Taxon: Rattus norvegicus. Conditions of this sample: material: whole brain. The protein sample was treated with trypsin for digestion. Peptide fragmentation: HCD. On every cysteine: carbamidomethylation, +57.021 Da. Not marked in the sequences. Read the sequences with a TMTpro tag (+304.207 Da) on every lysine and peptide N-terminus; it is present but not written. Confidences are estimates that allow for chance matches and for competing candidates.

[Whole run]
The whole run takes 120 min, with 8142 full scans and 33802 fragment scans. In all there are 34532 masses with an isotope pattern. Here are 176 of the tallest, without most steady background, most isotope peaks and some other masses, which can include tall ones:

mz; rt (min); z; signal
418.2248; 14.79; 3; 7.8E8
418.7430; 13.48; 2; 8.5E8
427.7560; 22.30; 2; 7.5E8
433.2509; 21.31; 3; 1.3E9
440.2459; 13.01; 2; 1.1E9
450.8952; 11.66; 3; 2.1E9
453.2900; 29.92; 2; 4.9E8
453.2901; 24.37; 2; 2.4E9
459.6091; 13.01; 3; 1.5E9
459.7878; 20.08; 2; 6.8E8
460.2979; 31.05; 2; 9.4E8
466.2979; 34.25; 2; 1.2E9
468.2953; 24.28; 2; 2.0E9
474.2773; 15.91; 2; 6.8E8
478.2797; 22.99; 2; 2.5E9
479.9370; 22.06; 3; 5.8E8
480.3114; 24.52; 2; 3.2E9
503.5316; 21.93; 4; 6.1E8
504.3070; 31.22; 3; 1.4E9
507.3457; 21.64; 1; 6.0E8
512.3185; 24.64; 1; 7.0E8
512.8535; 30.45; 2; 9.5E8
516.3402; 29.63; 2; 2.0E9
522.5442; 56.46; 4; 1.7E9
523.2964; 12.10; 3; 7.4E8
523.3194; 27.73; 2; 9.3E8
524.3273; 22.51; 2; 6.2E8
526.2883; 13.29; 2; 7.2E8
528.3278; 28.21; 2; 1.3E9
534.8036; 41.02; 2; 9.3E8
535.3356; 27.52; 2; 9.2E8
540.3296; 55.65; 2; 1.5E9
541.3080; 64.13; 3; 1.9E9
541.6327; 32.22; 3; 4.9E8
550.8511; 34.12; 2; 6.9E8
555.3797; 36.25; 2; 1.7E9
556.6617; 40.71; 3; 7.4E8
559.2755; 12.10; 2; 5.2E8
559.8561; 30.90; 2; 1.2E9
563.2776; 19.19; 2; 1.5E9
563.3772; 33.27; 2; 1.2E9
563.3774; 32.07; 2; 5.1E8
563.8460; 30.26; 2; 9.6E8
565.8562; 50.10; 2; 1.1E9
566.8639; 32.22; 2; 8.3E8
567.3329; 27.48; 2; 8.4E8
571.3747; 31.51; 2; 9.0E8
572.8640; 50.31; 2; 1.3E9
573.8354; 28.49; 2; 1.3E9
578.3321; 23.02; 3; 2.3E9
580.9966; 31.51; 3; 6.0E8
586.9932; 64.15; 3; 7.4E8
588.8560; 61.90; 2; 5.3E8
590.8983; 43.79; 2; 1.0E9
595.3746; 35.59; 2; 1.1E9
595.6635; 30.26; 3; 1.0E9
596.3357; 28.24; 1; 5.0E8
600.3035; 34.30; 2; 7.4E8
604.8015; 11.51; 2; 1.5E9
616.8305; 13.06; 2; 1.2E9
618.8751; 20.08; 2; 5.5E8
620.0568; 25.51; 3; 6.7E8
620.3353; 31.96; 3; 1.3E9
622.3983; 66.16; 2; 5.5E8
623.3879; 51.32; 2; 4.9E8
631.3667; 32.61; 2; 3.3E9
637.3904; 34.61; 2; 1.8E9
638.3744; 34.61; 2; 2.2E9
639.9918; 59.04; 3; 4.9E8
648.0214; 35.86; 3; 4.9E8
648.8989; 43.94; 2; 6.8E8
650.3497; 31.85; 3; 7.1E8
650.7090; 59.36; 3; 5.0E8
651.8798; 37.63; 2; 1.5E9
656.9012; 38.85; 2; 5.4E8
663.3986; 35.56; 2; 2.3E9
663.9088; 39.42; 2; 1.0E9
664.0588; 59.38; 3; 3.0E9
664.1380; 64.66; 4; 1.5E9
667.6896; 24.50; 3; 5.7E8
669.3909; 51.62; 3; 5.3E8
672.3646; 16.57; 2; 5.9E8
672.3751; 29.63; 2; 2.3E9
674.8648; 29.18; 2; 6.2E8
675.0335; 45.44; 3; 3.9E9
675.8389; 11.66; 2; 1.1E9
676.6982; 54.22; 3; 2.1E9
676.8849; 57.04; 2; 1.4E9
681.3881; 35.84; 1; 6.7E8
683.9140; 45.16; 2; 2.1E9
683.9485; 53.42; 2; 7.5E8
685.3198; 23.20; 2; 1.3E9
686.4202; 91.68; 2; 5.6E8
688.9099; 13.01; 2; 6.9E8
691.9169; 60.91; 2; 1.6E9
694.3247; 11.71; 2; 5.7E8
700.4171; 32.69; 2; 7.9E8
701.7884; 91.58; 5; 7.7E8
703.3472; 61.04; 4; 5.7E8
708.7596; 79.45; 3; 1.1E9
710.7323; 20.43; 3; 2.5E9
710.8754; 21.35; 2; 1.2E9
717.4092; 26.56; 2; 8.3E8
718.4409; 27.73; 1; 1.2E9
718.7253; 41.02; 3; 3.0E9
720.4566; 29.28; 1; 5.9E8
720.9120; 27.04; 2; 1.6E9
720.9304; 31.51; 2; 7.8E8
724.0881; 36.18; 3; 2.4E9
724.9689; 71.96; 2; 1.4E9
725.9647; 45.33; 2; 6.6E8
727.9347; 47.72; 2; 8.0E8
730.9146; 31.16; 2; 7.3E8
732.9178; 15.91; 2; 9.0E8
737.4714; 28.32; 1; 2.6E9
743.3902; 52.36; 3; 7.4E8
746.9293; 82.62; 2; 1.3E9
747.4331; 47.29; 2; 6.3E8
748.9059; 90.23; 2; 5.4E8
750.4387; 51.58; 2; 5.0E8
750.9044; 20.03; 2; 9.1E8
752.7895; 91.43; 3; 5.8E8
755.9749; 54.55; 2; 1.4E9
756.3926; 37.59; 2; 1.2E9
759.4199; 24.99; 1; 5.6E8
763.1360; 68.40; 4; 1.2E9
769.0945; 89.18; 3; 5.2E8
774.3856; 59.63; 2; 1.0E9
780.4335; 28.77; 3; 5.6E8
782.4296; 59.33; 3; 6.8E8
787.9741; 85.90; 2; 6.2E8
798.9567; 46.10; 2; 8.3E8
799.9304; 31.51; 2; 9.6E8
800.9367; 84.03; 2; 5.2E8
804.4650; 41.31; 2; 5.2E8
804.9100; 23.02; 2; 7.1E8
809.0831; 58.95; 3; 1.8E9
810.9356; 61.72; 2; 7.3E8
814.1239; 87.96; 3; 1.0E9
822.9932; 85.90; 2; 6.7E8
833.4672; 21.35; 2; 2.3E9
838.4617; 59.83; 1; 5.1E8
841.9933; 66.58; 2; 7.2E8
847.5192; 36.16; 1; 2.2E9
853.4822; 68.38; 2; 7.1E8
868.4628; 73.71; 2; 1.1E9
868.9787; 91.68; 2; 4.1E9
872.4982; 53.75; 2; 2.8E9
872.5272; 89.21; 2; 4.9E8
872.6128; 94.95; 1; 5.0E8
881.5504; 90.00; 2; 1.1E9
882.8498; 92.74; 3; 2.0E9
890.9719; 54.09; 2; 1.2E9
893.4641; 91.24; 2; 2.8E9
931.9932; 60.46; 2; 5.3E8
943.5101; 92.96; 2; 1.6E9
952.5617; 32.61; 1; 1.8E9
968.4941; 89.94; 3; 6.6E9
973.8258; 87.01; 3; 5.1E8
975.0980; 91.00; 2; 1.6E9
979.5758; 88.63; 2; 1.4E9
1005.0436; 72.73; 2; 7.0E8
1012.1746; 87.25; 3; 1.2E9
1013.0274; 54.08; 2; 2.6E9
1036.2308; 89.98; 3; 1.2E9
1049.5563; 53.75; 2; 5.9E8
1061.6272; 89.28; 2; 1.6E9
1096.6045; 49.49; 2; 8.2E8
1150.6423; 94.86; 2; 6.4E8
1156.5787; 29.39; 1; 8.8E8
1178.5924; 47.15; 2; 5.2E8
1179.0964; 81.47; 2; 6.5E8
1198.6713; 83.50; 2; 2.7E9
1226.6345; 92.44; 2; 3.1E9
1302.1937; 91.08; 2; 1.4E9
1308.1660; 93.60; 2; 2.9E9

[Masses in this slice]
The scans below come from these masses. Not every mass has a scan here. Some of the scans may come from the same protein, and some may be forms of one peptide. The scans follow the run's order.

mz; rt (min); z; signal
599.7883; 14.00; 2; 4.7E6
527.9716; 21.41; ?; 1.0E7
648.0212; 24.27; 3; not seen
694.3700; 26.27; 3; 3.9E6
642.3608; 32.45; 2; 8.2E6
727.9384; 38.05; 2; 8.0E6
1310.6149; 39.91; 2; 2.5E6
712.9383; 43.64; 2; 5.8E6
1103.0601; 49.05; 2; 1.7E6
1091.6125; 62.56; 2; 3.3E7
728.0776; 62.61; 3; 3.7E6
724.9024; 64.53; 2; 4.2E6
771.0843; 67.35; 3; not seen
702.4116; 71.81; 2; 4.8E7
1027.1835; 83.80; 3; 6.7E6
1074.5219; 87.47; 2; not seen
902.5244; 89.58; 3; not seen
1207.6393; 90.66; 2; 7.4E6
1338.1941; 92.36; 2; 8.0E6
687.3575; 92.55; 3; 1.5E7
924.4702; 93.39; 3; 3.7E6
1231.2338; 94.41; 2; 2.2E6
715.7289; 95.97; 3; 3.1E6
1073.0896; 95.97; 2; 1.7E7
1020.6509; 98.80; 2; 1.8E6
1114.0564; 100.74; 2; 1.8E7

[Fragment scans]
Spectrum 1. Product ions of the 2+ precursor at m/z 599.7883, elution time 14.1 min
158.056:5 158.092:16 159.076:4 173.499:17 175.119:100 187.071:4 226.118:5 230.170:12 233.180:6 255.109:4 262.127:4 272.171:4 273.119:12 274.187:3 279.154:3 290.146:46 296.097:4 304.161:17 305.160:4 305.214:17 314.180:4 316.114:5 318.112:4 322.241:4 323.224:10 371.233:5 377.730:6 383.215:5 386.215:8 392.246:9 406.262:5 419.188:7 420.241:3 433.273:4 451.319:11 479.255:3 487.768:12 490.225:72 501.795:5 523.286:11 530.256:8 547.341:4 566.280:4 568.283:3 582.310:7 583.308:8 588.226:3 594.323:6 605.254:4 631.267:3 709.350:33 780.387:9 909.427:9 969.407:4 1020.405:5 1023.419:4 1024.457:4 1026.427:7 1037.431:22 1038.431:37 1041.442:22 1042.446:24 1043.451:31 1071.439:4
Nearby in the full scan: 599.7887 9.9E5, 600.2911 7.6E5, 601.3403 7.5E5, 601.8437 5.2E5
What each peak is:
  175.119 y1 +R
  290.146 y2 +D
  419.188 y3 +E
  490.225 y4 +A
  605.254 y5 +D
  392.246 b1 +S
  523.286 b2 +M
  594.323 b3 +A
  709.350 b4 +D
  780.387 b5 +A
  909.427 b6 +E
  1024.457 b7 +D
  158.092 y1-NH3
  273.119 y2-NH3
  588.226 y5-NH3
  159.076 internal AD-CO
  187.071 internal AD
  316.114 internal DAE
  318.112 internal MAD
  305.214 tag ion
Suggested sequence: SMADAEDR [confident]

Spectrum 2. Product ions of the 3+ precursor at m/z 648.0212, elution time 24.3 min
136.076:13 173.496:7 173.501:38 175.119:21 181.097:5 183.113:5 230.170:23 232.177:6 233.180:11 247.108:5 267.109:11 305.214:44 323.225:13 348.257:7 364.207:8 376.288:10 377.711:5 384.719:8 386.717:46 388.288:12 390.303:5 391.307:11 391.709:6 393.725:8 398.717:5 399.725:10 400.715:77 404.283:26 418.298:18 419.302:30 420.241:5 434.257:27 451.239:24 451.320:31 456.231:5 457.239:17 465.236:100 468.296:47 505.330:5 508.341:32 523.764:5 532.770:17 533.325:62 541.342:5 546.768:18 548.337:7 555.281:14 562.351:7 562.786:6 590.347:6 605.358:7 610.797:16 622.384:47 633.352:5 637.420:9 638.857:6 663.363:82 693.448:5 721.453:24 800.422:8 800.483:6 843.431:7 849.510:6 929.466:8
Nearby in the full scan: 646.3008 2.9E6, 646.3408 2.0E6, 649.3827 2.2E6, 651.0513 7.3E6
What each peak is:
  451.320 y1 +K
  637.420 y3 +SV
  800.483 y4 +Y
  404.283 b1 +V
  541.342 b2 +H
  399.725 b4^2+ +EQ
  457.239 b5^2+ +D
  562.786 b7-H2O^2+
  376.288 a1
  136.076 immonium Y
  305.214 tag ion
Suggested sequence: VHEQDQTYSVK [probable]

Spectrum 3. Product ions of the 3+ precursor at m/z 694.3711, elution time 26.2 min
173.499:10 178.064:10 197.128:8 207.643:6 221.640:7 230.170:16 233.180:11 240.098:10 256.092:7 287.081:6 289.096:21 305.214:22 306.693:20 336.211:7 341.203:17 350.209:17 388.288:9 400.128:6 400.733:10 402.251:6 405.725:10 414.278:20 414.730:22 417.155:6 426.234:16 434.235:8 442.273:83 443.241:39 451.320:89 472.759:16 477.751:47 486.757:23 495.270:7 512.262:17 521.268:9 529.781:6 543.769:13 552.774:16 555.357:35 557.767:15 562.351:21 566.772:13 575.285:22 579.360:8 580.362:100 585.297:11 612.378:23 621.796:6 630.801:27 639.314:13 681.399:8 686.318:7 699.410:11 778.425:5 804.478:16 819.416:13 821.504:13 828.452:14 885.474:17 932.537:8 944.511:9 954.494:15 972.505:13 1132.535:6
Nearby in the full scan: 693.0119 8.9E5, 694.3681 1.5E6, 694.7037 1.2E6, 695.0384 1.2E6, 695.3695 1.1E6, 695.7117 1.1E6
What each peak is:
  451.320 y1 +K
  580.362 y2 +E
  821.504 y4 +QL
  442.273 b1 +H
  221.640 b1^2+
  555.357 b2 +L
  612.378 b3 +G
  306.693 b3^2+
  699.410 b4 +S
  350.209 b4^2+
  828.452 b5 +E
  414.730 b5^2+
  885.474 b6 +G
  443.241 b6^2+
  972.505 b7 +S
  486.757 b7^2+
  1132.535 b8 +C
  566.772 b8^2+
  630.801 b9^2+ +Q
  562.351 y2-H2O
  804.478 y4-NH3
  402.251 y4-H2O^2+
  932.537 y5-NH3
  681.399 b4-H2O
  341.203 b4-H2O^2+
  405.725 b5-H2O^2+
  434.235 b6-H2O^2+
  954.494 b7-H2O
  477.751 b7-H2O^2+
  557.767 b8-H2O^2+
  621.796 b9-H2O^2+
  686.318 b10-NH3^2+
  414.278 a1
  944.511 a7
  289.096 internal CQ
  417.155 internal CQQ
  305.214 tag ion
Suggested sequence: HLGSEGSCQQLEK [confident]

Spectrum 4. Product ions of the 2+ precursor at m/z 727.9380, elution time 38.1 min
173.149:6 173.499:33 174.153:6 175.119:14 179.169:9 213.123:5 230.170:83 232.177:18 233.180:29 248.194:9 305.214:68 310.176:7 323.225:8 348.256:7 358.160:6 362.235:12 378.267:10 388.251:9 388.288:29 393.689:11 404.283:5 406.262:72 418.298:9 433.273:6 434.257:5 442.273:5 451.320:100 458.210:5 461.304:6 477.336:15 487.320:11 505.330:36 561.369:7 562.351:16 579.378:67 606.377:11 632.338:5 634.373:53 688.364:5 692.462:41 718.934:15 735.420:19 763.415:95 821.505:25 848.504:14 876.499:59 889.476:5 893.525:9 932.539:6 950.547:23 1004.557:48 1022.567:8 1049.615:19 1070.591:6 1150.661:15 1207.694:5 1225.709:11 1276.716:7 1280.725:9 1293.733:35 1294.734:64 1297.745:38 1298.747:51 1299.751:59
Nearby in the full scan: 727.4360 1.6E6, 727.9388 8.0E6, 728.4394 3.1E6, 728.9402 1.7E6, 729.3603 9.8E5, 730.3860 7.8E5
What each peak is:
  451.320 y1 +K
  579.378 y2 +Q
  692.462 y3 +L
  821.505 y4 +E
  950.547 y5 +E
  1049.615 y6 +V
  406.262 b1 +T
  505.330 b2 +V
  634.373 b3 +E
  763.415 b4 +E
  876.499 b5 +L
  1004.557 b6 +Q
  561.369 y2-H2O
  562.351 y2-NH3
  932.539 y5-H2O
  487.320 b2-H2O
  378.267 a1
  477.336 a2
  606.377 a3
  735.420 a4
  848.504 a5
  718.934 parent-H2O^2+
  358.160 internal VEE
  305.214 tag ion
Suggested sequence: TVEELQK [confident]

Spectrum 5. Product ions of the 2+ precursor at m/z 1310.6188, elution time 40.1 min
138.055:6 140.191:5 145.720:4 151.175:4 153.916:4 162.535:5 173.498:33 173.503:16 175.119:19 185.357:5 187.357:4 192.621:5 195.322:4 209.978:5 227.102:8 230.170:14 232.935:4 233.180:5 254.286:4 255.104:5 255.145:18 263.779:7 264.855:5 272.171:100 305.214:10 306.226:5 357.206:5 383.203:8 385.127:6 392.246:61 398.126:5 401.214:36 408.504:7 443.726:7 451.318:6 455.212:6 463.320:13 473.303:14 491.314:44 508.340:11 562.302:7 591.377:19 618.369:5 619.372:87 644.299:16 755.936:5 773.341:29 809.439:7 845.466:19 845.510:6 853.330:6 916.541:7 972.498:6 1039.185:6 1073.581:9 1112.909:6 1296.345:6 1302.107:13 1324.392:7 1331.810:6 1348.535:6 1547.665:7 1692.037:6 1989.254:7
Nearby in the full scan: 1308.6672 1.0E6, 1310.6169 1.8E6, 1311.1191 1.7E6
What each peak is:
  175.119 y1 +R
  272.171 y2 +P
  401.214 y3 +E
  644.299 y6 +GAD
  773.341 y7 +E
  1547.665 y17
  392.246 b1 +S
  491.314 b2 +V
  619.372 b3 +Q
  845.466 b5 +PE
  1073.581 b7 +VE
  255.145 y2-NH3
  383.203 y3-H2O
  473.303 b2-H2O
  463.320 a2
  591.377 a3
  1302.107 parent-NH3^2+
  227.102 internal PE
  455.212 internal PEVE
  305.214 tag ion
Suggested sequence: SVQPEVELSGGSGSGGDEGADEPR [probable]

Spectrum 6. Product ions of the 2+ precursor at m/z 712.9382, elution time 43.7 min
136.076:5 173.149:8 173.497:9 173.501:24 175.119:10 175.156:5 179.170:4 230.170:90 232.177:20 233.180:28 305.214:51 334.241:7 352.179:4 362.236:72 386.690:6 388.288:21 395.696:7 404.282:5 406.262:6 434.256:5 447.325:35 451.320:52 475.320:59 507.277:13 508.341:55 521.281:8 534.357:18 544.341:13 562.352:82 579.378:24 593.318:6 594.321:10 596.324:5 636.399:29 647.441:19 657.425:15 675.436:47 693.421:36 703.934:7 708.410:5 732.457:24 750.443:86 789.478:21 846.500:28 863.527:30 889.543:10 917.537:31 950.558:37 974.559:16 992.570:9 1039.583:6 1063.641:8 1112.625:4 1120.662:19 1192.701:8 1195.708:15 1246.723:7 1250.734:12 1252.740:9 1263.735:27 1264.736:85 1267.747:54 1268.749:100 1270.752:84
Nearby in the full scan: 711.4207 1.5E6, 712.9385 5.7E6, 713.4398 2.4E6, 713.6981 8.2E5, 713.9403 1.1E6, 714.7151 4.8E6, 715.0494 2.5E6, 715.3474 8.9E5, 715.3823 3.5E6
What each peak is:
  451.320 y1 +K
  508.341 y2 +G
  579.378 y3 +A
  636.399 y4 +G
  750.443 y5 +N
  863.527 y6 +I
  404.282 b1 +V
  562.352 b3 +SA
  675.436 b4 +I
  789.478 b5 +N
  846.500 b6 +G
  917.537 b7 +A
  974.559 b8 +G
  544.341 b3-H2O
  657.425 b4-H2O
  534.357 a3
  647.441 a4
  889.543 a7
  703.934 parent-H2O^2+
  305.214 tag ion
Suggested sequence: VSAINGAGK [possible] / VASINGAGK [possible]
The order of two neighbouring residues is in doubt.

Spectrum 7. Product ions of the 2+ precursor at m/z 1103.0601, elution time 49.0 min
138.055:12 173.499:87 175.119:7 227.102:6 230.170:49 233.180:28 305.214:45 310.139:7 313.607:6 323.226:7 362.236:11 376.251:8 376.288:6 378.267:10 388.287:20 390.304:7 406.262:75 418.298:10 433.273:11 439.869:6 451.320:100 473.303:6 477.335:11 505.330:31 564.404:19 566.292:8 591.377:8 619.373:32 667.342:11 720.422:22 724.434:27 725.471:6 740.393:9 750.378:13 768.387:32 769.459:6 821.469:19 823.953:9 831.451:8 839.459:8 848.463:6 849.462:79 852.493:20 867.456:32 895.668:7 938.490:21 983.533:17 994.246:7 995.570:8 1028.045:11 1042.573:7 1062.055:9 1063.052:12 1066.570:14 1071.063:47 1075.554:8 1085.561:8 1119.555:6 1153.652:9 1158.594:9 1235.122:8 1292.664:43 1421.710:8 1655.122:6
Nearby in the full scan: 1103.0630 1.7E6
What each peak is:
  451.320 y1 +K
  564.404 y2 +L
  724.434 y3 +C
  852.493 y4 +Q
  983.533 y5 +M
  406.262 b1 +T
  505.330 b2 +V
  619.373 b3 +N
  720.422 b4 +T
  849.462 b5 +E
  1075.554 b7 +PE
  1066.570 y6-CH4SO
  1292.664 y8-CH4SO
  1421.710 y9-CH4SO
  831.451 b5-H2O
  1158.594 b8-CH4SO
  378.267 a1
  477.335 a2
  591.377 a3
  821.469 a5
  1071.063 parent-CH4SO^2+
  305.214 tag ion
Suggested sequence: TVNTEPEM(ox)MQCLK [probable]

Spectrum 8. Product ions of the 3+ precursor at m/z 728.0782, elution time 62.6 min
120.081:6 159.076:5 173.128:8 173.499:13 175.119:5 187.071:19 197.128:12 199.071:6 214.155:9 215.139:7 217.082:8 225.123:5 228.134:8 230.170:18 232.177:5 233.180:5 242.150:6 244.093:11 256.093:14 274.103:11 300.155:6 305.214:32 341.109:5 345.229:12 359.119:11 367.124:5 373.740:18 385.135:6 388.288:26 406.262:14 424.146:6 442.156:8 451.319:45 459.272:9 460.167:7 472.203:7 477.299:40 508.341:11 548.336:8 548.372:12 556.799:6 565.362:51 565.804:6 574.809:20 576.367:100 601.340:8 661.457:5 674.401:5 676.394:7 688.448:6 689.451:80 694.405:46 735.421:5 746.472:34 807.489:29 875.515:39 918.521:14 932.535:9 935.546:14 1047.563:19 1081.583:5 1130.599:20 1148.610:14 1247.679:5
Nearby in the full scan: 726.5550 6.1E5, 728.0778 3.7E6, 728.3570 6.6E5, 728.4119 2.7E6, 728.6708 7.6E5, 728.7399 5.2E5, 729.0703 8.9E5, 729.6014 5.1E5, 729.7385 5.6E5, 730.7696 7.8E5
What each peak is:
  451.319 y1 +K
  565.362 y2 +N
  694.405 y3 +E
  807.489 y4 +L
  935.546 y5 +Q
  406.262 b1 +T
  477.299 b2 +A
  576.367 b3 +V
  689.451 b4 +L
  746.472 b5 +G
  875.515 b6 +E
  932.535 b7 +G
  1047.563 b8 +D
  1148.610 b9 +T
  1247.679 b10 +V
  548.336 y2-NH3
  676.394 y3-H2O
  918.521 y5-NH3
  459.272 y5-H2O^2+
  1130.599 b9-H2O
  548.372 a3
  661.457 a4
  159.076 internal GE-CO
  187.071 internal GE
  199.071 internal DT-H2O
  214.155 internal QL-CO
  217.082 internal DT
  228.134 internal VQ
  242.150 internal QL
  244.093 internal EN
  256.093 internal GDT-H2O
  274.103 internal GDT
  300.155 internal LGE
  359.119 internal GEGD
  305.214 tag ion
Suggested sequence: TAVLGEGDTVQLENK [confident]

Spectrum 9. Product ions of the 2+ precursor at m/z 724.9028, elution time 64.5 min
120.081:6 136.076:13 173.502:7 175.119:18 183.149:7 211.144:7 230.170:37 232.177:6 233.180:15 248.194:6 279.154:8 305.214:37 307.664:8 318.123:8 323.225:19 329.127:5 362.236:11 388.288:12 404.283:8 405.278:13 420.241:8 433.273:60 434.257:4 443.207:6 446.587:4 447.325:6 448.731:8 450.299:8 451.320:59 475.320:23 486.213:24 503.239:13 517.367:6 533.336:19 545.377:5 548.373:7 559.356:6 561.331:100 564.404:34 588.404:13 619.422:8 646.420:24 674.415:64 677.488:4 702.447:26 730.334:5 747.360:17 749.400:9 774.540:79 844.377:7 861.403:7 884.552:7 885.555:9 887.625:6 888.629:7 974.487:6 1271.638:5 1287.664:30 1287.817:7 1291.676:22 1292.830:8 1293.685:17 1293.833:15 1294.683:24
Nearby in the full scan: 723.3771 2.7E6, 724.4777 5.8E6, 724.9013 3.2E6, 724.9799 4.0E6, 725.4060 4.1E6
What each peak is:
  175.119 y1 +R
  503.239 y4 +PAC
  747.360 y6 +PF
  861.403 y7 +N
  974.487 y8 +I
  362.236 b1 +G
  475.320 b2 +I
  588.404 b3 +I
  702.447 b4 +N
  318.123 y2-NH3
  486.213 y4-NH3
  730.334 y6-NH3
  844.377 y7-NH3
  447.325 a2
  120.081 immonium F
  305.214 tag ion
Suggested sequence: GIINPFPACR [confident]
Probable co-eluting peptide: QQIPILK (2+), giving y1 451.320, b2 561.331, y2 564.404, b3 674.415, y3 677.488, y4 774.540, b5 884.552, y5 887.625

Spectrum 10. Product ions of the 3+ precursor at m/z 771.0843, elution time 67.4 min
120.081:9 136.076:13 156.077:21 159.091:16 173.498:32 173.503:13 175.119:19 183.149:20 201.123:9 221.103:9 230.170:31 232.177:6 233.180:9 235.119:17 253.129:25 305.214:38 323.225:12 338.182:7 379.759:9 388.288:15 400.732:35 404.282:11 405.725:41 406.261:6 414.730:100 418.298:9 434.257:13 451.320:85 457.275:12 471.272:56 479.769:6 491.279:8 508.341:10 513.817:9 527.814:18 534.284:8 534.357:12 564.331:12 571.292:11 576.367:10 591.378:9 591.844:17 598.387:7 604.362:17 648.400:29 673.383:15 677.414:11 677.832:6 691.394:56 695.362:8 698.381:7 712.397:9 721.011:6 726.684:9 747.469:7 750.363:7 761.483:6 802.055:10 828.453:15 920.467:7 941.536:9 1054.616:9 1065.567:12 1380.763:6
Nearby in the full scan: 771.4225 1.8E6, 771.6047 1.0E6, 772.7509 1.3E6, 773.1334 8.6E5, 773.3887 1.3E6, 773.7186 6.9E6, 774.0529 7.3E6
What each peak is:
  451.320 y1 +K
  712.397 y4 +GGM(ox)
  434.257 b1 +E
  491.279 b2 +G
  604.362 b3 +I
  691.394 b4 +S
  828.453 b5 +H
  414.730 b5^2+
  941.536 b6 +L
  471.272 b6^2+
  1054.616 b7 +I
  527.814 b7^2+
  591.844 b8^2+ +Q
  534.357 y2-CH4SO
  591.378 y3-CH4SO
  648.400 y4-CH4SO
  761.483 y5-CH4SO
  1065.567 y8-CH4SO
  673.383 b4-H2O
  405.725 b5-H2O^2+
  406.261 a1
  576.367 a3
  201.123 internal IS
  338.182 internal ISH
  305.214 tag ion
Suggested sequence: EGISHLIQSCGLGGM(ox)K [confident]

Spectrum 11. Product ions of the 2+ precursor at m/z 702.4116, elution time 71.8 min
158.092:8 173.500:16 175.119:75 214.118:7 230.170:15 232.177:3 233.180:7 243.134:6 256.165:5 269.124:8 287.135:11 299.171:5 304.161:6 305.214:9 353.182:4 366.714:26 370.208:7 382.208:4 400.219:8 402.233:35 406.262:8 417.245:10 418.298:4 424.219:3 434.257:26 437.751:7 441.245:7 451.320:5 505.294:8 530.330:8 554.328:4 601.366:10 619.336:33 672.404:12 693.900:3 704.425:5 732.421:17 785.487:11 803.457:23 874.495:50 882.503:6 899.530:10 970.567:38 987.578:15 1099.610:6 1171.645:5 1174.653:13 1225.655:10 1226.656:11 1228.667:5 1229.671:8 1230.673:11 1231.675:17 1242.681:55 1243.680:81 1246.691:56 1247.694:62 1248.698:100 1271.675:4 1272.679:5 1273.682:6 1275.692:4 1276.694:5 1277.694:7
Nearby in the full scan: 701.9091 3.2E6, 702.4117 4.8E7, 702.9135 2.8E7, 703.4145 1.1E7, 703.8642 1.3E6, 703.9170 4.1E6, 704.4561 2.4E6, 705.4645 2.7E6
What each peak is:
  175.119 y1 +R
  304.161 y2 +E
  417.245 y3 +I
  530.330 y4 +I
  601.366 y5 +A
  672.404 y6 +A
  785.487 y7 +L
  899.530 y8 +N
  970.567 y9 +A
  434.257 b1 +E
  505.294 b2 +A
  619.336 b3 +N
  732.421 b4 +L
  803.457 b5 +A
  874.495 b6 +A
  987.578 b7 +I
  158.092 y1-NH3
  287.135 y2-NH3
  400.219 y3-NH3
  882.503 y8-NH3
  406.262 a1
  704.425 a4
  693.900 parent-NH3^2+
  256.165 internal LAA
  299.171 internal ANL
  370.208 internal ANLA
  305.214 tag ion
Suggested sequence: EANLAAIIER [confident]

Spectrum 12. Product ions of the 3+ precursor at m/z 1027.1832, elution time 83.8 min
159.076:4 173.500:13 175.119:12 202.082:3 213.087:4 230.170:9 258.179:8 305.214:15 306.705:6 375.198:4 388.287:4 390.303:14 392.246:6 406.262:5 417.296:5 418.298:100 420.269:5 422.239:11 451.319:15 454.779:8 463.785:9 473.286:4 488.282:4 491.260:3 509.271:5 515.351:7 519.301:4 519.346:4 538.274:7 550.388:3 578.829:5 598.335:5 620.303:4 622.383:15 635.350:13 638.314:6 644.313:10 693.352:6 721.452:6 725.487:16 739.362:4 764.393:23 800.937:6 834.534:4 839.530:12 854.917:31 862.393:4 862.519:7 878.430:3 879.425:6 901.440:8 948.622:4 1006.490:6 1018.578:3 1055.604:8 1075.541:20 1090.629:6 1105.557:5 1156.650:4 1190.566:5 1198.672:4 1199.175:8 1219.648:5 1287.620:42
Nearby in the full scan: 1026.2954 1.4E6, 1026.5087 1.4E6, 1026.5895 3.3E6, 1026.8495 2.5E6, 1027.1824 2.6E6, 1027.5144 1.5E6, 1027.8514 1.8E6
What each peak is:
  175.119 y1 +R
  375.198 y3 +AE
  488.282 y4 +I
  635.350 y5 +F
  764.393 y6 +E
  879.425 y7 +D
  418.298 b1 +L
  515.351 b2 +P
  725.487 b4 +PL
  839.530 b5 +N
  1055.604 b7 +SE
  1156.650 b8 +T
  862.393 y7-NH3
  1075.541 y9-CH4SO
  1190.566 y10-CH4SO
  1287.620 y11-CH4SO
  390.303 a1
  202.082 internal GGS
  422.239 internal PPLN
  509.271 internal PPLNS
  638.314 internal PPLNSE
  305.214 tag ion
Suggested sequence: LPPLNSETGGSSANVPDLM(ox)DEFIAER [probable]

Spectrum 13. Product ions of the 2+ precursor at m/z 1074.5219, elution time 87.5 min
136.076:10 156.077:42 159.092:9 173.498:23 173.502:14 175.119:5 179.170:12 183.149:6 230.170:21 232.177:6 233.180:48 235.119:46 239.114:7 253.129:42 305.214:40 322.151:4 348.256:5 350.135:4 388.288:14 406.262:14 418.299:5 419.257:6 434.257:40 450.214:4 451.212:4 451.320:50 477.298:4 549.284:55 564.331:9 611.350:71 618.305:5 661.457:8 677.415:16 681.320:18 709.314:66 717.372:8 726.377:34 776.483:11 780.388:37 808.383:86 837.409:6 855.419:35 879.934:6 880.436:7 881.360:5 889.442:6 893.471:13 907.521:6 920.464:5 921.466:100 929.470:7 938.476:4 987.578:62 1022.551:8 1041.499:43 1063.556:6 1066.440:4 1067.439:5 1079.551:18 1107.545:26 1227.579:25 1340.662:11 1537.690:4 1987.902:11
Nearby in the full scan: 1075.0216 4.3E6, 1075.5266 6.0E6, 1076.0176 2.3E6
What each peak is:
  451.320 y1 +K
  611.350 y2 +C
  726.377 y3 +D
  855.419 y4 +E
  1041.499 y5 +W
  1227.579 y6 +W
  1340.662 y7 +L
  434.257 b1 +E
  549.284 b2 +D
  709.314 b3 +C
  808.383 b4 +V
  921.466 b5 +L
  1107.545 b6 +W
  1537.690 b9 +WED
  837.409 y4-H2O
  406.262 a1
  681.320 a3
  780.388 a4
  893.471 a5
  1079.551 a6
  159.092 immonium W
  305.214 tag ion
Suggested sequence: EDCVLWWEDCK [confident]

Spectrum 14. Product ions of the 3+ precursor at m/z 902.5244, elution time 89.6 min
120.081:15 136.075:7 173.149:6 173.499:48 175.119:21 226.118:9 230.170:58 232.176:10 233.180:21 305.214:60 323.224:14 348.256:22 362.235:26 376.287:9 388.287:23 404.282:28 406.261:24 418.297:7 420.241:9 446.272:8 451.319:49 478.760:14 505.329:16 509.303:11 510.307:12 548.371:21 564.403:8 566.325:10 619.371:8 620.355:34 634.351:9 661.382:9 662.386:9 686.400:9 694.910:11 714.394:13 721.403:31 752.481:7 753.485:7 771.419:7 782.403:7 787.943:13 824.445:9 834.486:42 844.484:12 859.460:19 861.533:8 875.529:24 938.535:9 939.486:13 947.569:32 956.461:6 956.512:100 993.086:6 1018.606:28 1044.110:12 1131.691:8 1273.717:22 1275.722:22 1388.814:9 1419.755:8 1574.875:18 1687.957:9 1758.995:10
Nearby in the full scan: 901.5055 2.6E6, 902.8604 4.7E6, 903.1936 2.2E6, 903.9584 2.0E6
What each peak is:
  175.119 y1 +R
  446.272 y4 +SAL
  634.351 y6 +ST
  859.460 y8 +PQ
  956.512 y9 +P
  478.760 y9^2+
  1388.814 y10 +K
  694.910 y10^2+
  1574.875 y12 +GE
  787.943 y12^2+
  1687.957 y13 +L
  844.484 y13^2+
  1758.995 y14 +A
  993.086 y16^2+ +LL
  406.261 b1 +T
  505.329 b2 +V
  620.355 b3 +D
  721.403 b4 +T
  834.486 b5 +L
  947.569 b6 +L
  1018.606 b7 +A
  1131.691 b8 +L
  875.529 b11^2+ +GEK
  939.486 y9-NH3
  686.400 y10-NH3^2+
  226.118 internal PQ
  619.371 internal GEK
  305.214 tag ion
Suggested sequence: TVDTLLALGEKPPQSTSALR [confident]

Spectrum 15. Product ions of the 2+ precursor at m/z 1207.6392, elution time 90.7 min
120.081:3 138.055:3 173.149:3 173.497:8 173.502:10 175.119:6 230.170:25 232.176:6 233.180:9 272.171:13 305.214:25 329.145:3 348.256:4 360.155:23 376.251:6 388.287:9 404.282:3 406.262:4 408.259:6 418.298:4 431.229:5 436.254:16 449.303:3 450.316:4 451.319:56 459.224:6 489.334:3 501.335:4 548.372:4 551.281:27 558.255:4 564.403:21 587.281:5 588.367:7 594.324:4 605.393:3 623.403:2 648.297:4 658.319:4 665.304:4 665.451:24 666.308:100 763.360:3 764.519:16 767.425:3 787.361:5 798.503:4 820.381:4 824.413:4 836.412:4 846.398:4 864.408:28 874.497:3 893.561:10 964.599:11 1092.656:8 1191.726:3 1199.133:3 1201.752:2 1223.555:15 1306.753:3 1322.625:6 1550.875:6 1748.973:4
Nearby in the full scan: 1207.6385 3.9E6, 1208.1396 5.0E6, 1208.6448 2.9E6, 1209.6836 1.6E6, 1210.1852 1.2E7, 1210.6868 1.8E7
What each peak is:
  451.319 y1 +K
  564.403 y2 +L
  665.451 y3 +T
  764.519 y4 +V
  893.561 y5 +E
  964.599 y6 +A
  1092.656 y7 +Q
  1191.726 y8 +V
  1306.753 y9 +D
  1550.875 y11 +PF
  1748.973 y13 +PT
  436.254 b1 +M
  551.281 b2 +D
  666.308 b3 +D
  763.360 b4 +P
  864.408 b5 +T
  1223.555 b8 +PFD
  1322.625 b9 +V
  767.425 y11-NH3^2+
  648.297 b3-H2O
  846.398 b5-H2O
  408.259 a1
  836.412 a5
  1199.133 parent-NH3^2+
  329.145 internal QAE
  360.155 internal PFD
  459.224 internal PFDV
  558.255 internal PTPFD
  587.281 internal PFDVQ
  658.319 internal PFDVQA
  120.081 immonium F
  305.214 tag ion
Suggested sequence: MDDPTPFDVQAEVTLK [confident]

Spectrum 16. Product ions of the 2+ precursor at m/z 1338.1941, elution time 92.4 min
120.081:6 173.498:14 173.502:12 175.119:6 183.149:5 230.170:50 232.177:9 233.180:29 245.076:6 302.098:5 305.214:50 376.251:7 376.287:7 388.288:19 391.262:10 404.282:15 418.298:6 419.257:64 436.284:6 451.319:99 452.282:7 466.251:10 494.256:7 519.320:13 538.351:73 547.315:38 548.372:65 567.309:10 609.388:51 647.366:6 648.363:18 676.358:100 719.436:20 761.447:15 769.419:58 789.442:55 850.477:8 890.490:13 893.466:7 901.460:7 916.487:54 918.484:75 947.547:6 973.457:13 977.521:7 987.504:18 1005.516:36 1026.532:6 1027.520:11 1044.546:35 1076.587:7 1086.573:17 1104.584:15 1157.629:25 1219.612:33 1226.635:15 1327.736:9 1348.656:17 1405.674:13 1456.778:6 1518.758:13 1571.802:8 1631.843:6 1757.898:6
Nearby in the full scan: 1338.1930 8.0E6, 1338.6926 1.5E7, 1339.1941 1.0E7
What each peak is:
  451.319 y1 +K
  538.351 y2 +S
  609.388 y3 +A
  769.419 y4 +C
  916.487 y5 +F
  1044.546 y6 +Q
  1157.629 y7 +L
  1327.736 y9 +GL
  1456.778 y10 +E
  1571.802 y11 +D
  1757.898 y13 +SV
  419.257 b1 +N
  547.315 b2 +Q
  676.358 b3 +E
  789.442 b4 +L
  918.484 b5 +E
  1005.516 b6 +S
  1104.584 b7 +V
  1219.612 b8 +D
  1348.656 b9 +E
  1405.674 b10 +G
  1518.758 b11 +L
  1631.843 b12 +L
  1026.532 y6-H2O
  1027.520 y6-NH3
  901.460 b5-NH3
  987.504 b6-H2O
  1086.573 b7-H2O
  391.262 a1
  519.320 a2
  648.363 a3
  761.447 a4
  890.490 a5
  977.521 a6
  1076.587 a7
  245.076 internal DE
  302.098 internal DEG
  120.081 immonium F
  305.214 tag ion
Suggested sequence: NQELESVDEGLLQFCASK [confident]

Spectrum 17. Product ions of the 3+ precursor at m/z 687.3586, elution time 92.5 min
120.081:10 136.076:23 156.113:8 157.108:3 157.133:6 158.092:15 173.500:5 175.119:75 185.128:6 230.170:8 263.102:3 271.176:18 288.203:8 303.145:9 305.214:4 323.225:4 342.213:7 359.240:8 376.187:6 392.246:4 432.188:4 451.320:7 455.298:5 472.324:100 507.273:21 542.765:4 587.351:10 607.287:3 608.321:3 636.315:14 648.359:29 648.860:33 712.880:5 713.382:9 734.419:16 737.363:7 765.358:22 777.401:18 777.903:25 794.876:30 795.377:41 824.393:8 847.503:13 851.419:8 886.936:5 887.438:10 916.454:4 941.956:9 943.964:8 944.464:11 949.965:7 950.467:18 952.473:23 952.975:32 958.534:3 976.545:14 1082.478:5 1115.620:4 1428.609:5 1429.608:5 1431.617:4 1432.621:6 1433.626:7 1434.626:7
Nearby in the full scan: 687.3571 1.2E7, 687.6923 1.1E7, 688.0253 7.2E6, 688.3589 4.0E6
What each peak is:
  175.119 y1 +R
  288.203 y2 +L
  359.240 y3 +A
  472.324 y4 +L
  587.351 y5 +D
  734.419 y6 +F
  847.503 y7 +L
  976.545 y8 +E
  648.359 y10^2+ +YR
  712.880 y11^2+ +E
  777.401 y12^2+ +E
  392.246 b1 +S
  507.273 b2 +D
  636.315 b3 +E
  765.358 b4 +E
  542.765 b6^2+ +YR
  607.287 b7^2+ +E
  737.363 b9^2+ +LF
  794.876 b10^2+ +D
  851.419 b11^2+ +L
  886.936 b12^2+ +A
  157.108 y1-H2O
  158.092 y1-NH3
  271.176 y2-NH3
  342.213 y3-NH3
  455.298 y4-NH3
  958.534 y8-H2O
  1115.620 y9-NH3
  608.321 a3
  157.133 internal LA-CO
  185.128 internal LA
  263.102 internal FD
  376.187 internal LFD
  120.081 immonium F
  136.076 immonium Y
  305.214 tag ion
  648.860 y10^2+ isotope
  777.903 y12^2+ isotope
  795.377 b10^2+ isotope
  887.438 b12^2+ isotope
Suggested sequence: SDEEYRELFDLALR [confident]

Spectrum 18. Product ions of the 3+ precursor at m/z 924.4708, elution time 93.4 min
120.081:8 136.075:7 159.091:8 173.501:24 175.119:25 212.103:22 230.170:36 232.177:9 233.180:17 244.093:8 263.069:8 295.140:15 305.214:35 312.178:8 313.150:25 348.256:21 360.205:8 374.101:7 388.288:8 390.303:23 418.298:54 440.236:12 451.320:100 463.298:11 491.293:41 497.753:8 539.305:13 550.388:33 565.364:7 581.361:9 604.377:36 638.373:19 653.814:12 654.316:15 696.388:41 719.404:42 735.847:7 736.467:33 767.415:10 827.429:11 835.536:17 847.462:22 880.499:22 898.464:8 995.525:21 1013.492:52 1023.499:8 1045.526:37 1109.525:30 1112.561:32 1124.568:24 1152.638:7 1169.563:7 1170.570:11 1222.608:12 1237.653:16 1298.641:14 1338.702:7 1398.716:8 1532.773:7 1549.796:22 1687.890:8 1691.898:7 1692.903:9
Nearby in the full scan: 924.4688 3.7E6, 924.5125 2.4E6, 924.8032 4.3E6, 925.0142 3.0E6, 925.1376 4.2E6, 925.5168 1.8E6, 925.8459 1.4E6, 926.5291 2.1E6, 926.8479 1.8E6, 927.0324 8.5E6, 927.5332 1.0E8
What each peak is:
  175.119 y1 +R
  312.178 y2 +H
  440.236 y3 +Q
  539.305 y4 +V
  638.373 y5 +V
  767.415 y6 +E
  880.499 y7 +L
  995.525 y8 +D
  1124.568 y9 +E
  1237.653 y10 +L
  1338.702 y11 +T
  1549.796 y13 +PN
  491.293 b1 +W
  604.377 b2 +L
  719.404 b3 +D
  847.462 b4 +Q
  1109.525 b6 +M(ox)D
  1222.608 b7 +I
  1532.773 y13-NH3
  1045.526 b6-CH4SO
  463.298 a1
  295.140 internal PNT-H2O
  313.150 internal PNT
  159.091 immonium W
  305.214 tag ion
Suggested sequence: WLDQM(ox)DIPNTLEDLEVVQHR [confident]

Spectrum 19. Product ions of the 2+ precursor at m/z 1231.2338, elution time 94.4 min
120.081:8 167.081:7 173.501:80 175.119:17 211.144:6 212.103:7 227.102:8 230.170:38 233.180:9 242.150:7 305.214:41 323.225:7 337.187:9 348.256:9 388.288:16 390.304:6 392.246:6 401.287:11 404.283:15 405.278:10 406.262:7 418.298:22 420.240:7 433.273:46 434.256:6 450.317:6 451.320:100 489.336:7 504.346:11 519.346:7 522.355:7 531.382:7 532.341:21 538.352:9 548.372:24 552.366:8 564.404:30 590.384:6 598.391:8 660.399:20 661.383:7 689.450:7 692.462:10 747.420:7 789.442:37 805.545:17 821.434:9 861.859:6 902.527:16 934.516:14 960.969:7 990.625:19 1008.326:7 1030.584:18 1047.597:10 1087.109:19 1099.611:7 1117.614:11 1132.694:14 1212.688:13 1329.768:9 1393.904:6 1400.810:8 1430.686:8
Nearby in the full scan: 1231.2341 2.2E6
What each peak is:
  451.320 y1 +K
  564.404 y2 +L
  692.462 y3 +Q
  805.545 y4 +L
  990.625 y6 +GQ
  1132.694 y8 +AA
  433.273 b1 +Q
  532.341 b2 +V
  660.399 b3 +Q
  789.442 b4 +E
  902.527 b5 +L
  1030.584 b6 +Q
  1117.614 b7 +S
  1329.768 b9 +LV
  1400.810 b10 +A
  1099.611 b7-H2O
  1212.688 b8-H2O
  405.278 a1
  504.346 a2
  242.150 internal LQ
  305.214 tag ion
Suggested sequence: QVQELQSLVAAGQLQLK [confident]

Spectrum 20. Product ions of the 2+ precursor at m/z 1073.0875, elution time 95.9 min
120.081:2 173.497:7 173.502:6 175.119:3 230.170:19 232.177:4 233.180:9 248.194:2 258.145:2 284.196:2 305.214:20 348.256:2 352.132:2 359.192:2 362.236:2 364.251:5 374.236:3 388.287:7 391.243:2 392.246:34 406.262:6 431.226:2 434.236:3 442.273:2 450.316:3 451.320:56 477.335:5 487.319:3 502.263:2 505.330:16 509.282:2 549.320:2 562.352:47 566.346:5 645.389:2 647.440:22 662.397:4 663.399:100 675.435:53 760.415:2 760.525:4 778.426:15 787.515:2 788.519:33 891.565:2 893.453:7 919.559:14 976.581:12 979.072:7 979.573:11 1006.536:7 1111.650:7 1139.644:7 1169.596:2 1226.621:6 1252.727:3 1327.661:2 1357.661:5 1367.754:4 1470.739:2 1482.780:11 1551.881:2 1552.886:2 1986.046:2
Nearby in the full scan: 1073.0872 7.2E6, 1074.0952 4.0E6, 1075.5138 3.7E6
What each peak is:
  451.320 y1 +K
  566.346 y2 +D
  663.399 y3 +P
  778.426 y4 +D
  893.453 y5 +D
  1006.536 y6 +I
  1169.596 y7 +Y
  1226.621 y8 +G
  1357.661 y9 +M
  1470.739 y10 +I
  392.246 b1 +S
  505.330 b2 +L
  562.352 b3 +G
  675.435 b4 +I
  788.519 b5 +I
  919.559 b6 +M
  976.581 b7 +G
  1139.644 b8 +Y
  1252.727 b9 +I
  1367.754 b10 +D
  1482.780 b11 +D
  549.320 y2-NH3
  645.389 y3-H2O
  760.415 y4-H2O
  487.319 b2-H2O
  364.251 a1
  477.335 a2
  647.440 a4
  760.525 a5
  891.565 a6
  1111.650 a8
  284.196 internal LGI
  352.132 internal MGY
  305.214 tag ion
Suggested sequence: SLGIIMGYIDDPDK [confident]

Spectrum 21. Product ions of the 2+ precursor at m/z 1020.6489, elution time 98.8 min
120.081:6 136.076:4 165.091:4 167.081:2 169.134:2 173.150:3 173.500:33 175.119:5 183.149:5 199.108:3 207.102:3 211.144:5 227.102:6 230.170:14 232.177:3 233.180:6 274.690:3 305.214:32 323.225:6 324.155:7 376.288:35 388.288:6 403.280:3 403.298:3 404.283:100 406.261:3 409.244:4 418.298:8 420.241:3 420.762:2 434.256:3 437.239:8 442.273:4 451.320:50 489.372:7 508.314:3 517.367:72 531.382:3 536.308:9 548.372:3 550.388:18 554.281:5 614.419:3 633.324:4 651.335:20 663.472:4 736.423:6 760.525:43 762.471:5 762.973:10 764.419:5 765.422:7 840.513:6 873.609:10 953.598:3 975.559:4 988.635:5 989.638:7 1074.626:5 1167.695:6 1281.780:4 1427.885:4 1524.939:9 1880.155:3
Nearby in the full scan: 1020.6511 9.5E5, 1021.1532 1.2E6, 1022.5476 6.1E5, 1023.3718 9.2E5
What each peak is:
  451.320 y1 +K
  550.388 y2 +V
  663.472 y3 +L
  760.525 y4 +P
  873.609 y5 +L
  988.635 y6 +D
  762.471 y11^2+
  404.283 b1 +V
  517.367 b2 +L
  614.419 b3 +P
  840.513 b5 +PE
  953.598 b6 +L
  1167.695 b8 +VD
  376.288 a1
  489.372 a2
  183.149 internal LP-CO
  199.108 internal PE-CO
  211.144 internal LP
  227.102 internal PE
  324.155 internal PPE
  437.239 internal LPPE
  536.308 internal PPELV
  554.281 internal PELVD
  651.335 internal PPELVD
  305.214 tag ion
Suggested sequence: VLPPELVDLPLVK [confident]

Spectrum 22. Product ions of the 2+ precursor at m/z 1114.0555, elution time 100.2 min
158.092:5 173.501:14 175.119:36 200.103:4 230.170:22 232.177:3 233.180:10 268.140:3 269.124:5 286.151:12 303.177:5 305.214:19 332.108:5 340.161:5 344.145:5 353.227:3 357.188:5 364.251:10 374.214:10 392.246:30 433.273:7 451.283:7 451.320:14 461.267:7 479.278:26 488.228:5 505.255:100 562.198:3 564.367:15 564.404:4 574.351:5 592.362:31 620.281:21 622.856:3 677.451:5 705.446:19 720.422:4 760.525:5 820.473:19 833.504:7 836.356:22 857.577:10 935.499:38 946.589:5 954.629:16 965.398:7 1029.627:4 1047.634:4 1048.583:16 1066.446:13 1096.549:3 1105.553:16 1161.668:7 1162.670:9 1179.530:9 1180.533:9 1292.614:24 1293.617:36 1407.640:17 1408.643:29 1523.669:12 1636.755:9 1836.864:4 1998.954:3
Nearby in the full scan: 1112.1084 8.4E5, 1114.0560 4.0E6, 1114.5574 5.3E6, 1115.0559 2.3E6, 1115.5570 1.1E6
What each peak is:
  175.119 y1 +R
  303.177 y2 +Q
  374.214 y3 +A
  505.255 y4 +M
  620.281 y5 +D
  836.356 y7 +SE
  965.398 y8 +E
  1066.446 y9 +T
  1179.530 y10 +L
  1292.614 y11 +L
  1407.640 y12 +D
  392.246 b1 +S
  479.278 b2 +S
  592.362 b3 +L
  705.446 b4 +L
  820.473 b5 +D
  935.499 b6 +D
  1048.583 b7 +L
  1161.668 b8 +L
  158.092 y1-NH3
  286.151 y2-NH3
  357.188 y3-NH3
  488.228 y4-NH3
  461.267 b2-H2O
  574.351 b3-H2O
  364.251 a1
  451.283 a2
  564.367 a3
  677.451 a4
  1105.553 parent-NH3^2+
  200.103 internal AQ
  332.108 internal SED
  344.145 internal LDD
  305.214 tag ion
  1162.670 b8 isotope
  1180.533 y10 isotope
  1293.617 y11 isotope
  1408.643 y12 isotope
Suggested sequence: SSLLDDLLTESEDMAQR [confident]

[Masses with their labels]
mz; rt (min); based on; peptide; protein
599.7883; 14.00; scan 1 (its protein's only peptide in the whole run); SMADAEDR; Mtpap (rests on one peptide)
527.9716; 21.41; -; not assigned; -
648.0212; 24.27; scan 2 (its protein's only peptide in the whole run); VHEQDQTYSVK; Peg3 (rests on one peptide)
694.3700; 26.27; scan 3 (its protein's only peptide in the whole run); HLGSEGSCQQLEK; Tp53bp1 (rests on one peptide)
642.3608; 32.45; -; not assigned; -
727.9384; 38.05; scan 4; TVEELQK; Akap9
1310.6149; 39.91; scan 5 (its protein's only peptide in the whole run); SVQPEVELSGGSGSGGDEGADEPR; Nav1 (rests on one peptide)
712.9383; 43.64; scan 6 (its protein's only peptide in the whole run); VSAINGAGK (uncertain); Ttn, if the peptide is right (rests on one peptide)
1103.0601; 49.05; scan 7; TVNTEPEM(ox)MQCLK; Kif21a
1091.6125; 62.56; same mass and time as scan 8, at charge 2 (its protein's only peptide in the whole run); TAVLGEGDTVQLENK; Pir (rests on one peptide)
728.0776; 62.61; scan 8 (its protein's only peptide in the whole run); TAVLGEGDTVQLENK; Pir (rests on one peptide)
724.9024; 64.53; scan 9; GIINPFPACR; Kif21a
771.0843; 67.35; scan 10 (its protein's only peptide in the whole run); EGISHLIQSCGLGGM(ox)K; Slc12a6 (rests on one peptide)
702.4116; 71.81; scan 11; EANLAAIIER; Stmn2
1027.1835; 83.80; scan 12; LPPLNSETGGSSANVPDLM(ox)DEFIAER; Ralgapa1
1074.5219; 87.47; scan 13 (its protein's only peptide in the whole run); EDCVLWWEDCK; Folr1 (rests on one peptide)
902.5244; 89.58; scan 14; TVDTLLALGEKPPQSTSALR; Lrch1
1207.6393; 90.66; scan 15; MDDPTPFDVQAEVTLK; Cbr3
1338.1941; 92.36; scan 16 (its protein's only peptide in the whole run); NQELESVDEGLLQFCASK; Rab3gap2 (rests on one peptide)
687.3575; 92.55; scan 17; SDEEYRELFDLALR; Cyfip2
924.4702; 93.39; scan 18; WLDQM(ox)DIPNTLEDLEVVQHR; Spectrin beta chain (A6HCB4)
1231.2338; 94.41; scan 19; QVQELQSLVAAGQLQLK; Akap9
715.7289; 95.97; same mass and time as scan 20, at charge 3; SLGIIMGYIDDPDK; Relch
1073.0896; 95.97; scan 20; SLGIIMGYIDDPDK; Relch
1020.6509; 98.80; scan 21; VLPPELVDLPLVK; Lrch1
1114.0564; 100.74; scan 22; SSLLDDLLTESEDMAQR; Dnm1l

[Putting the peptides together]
- Scans 4 and 19: 2 peptides of A-kinase anchoring protein 9 (Akap9, A0A0G2K548). These scans cover residues 380-386 and 1293-1309 of its 3847 residues.
- Scans 7 and 9: 2 peptides of Kinesin-like protein KIF21A (Kif21a, D3ZCG2). These scans cover residues 194-206 and 1319-1328 of its 1672 residues.
- Scans 14 and 21: 2 peptides of Leucine rich repeats and calponin homology domain containing 1 (Lrch1, F7FCE7). These scans cover residues 209-221 and 696-715 of its 744 residues.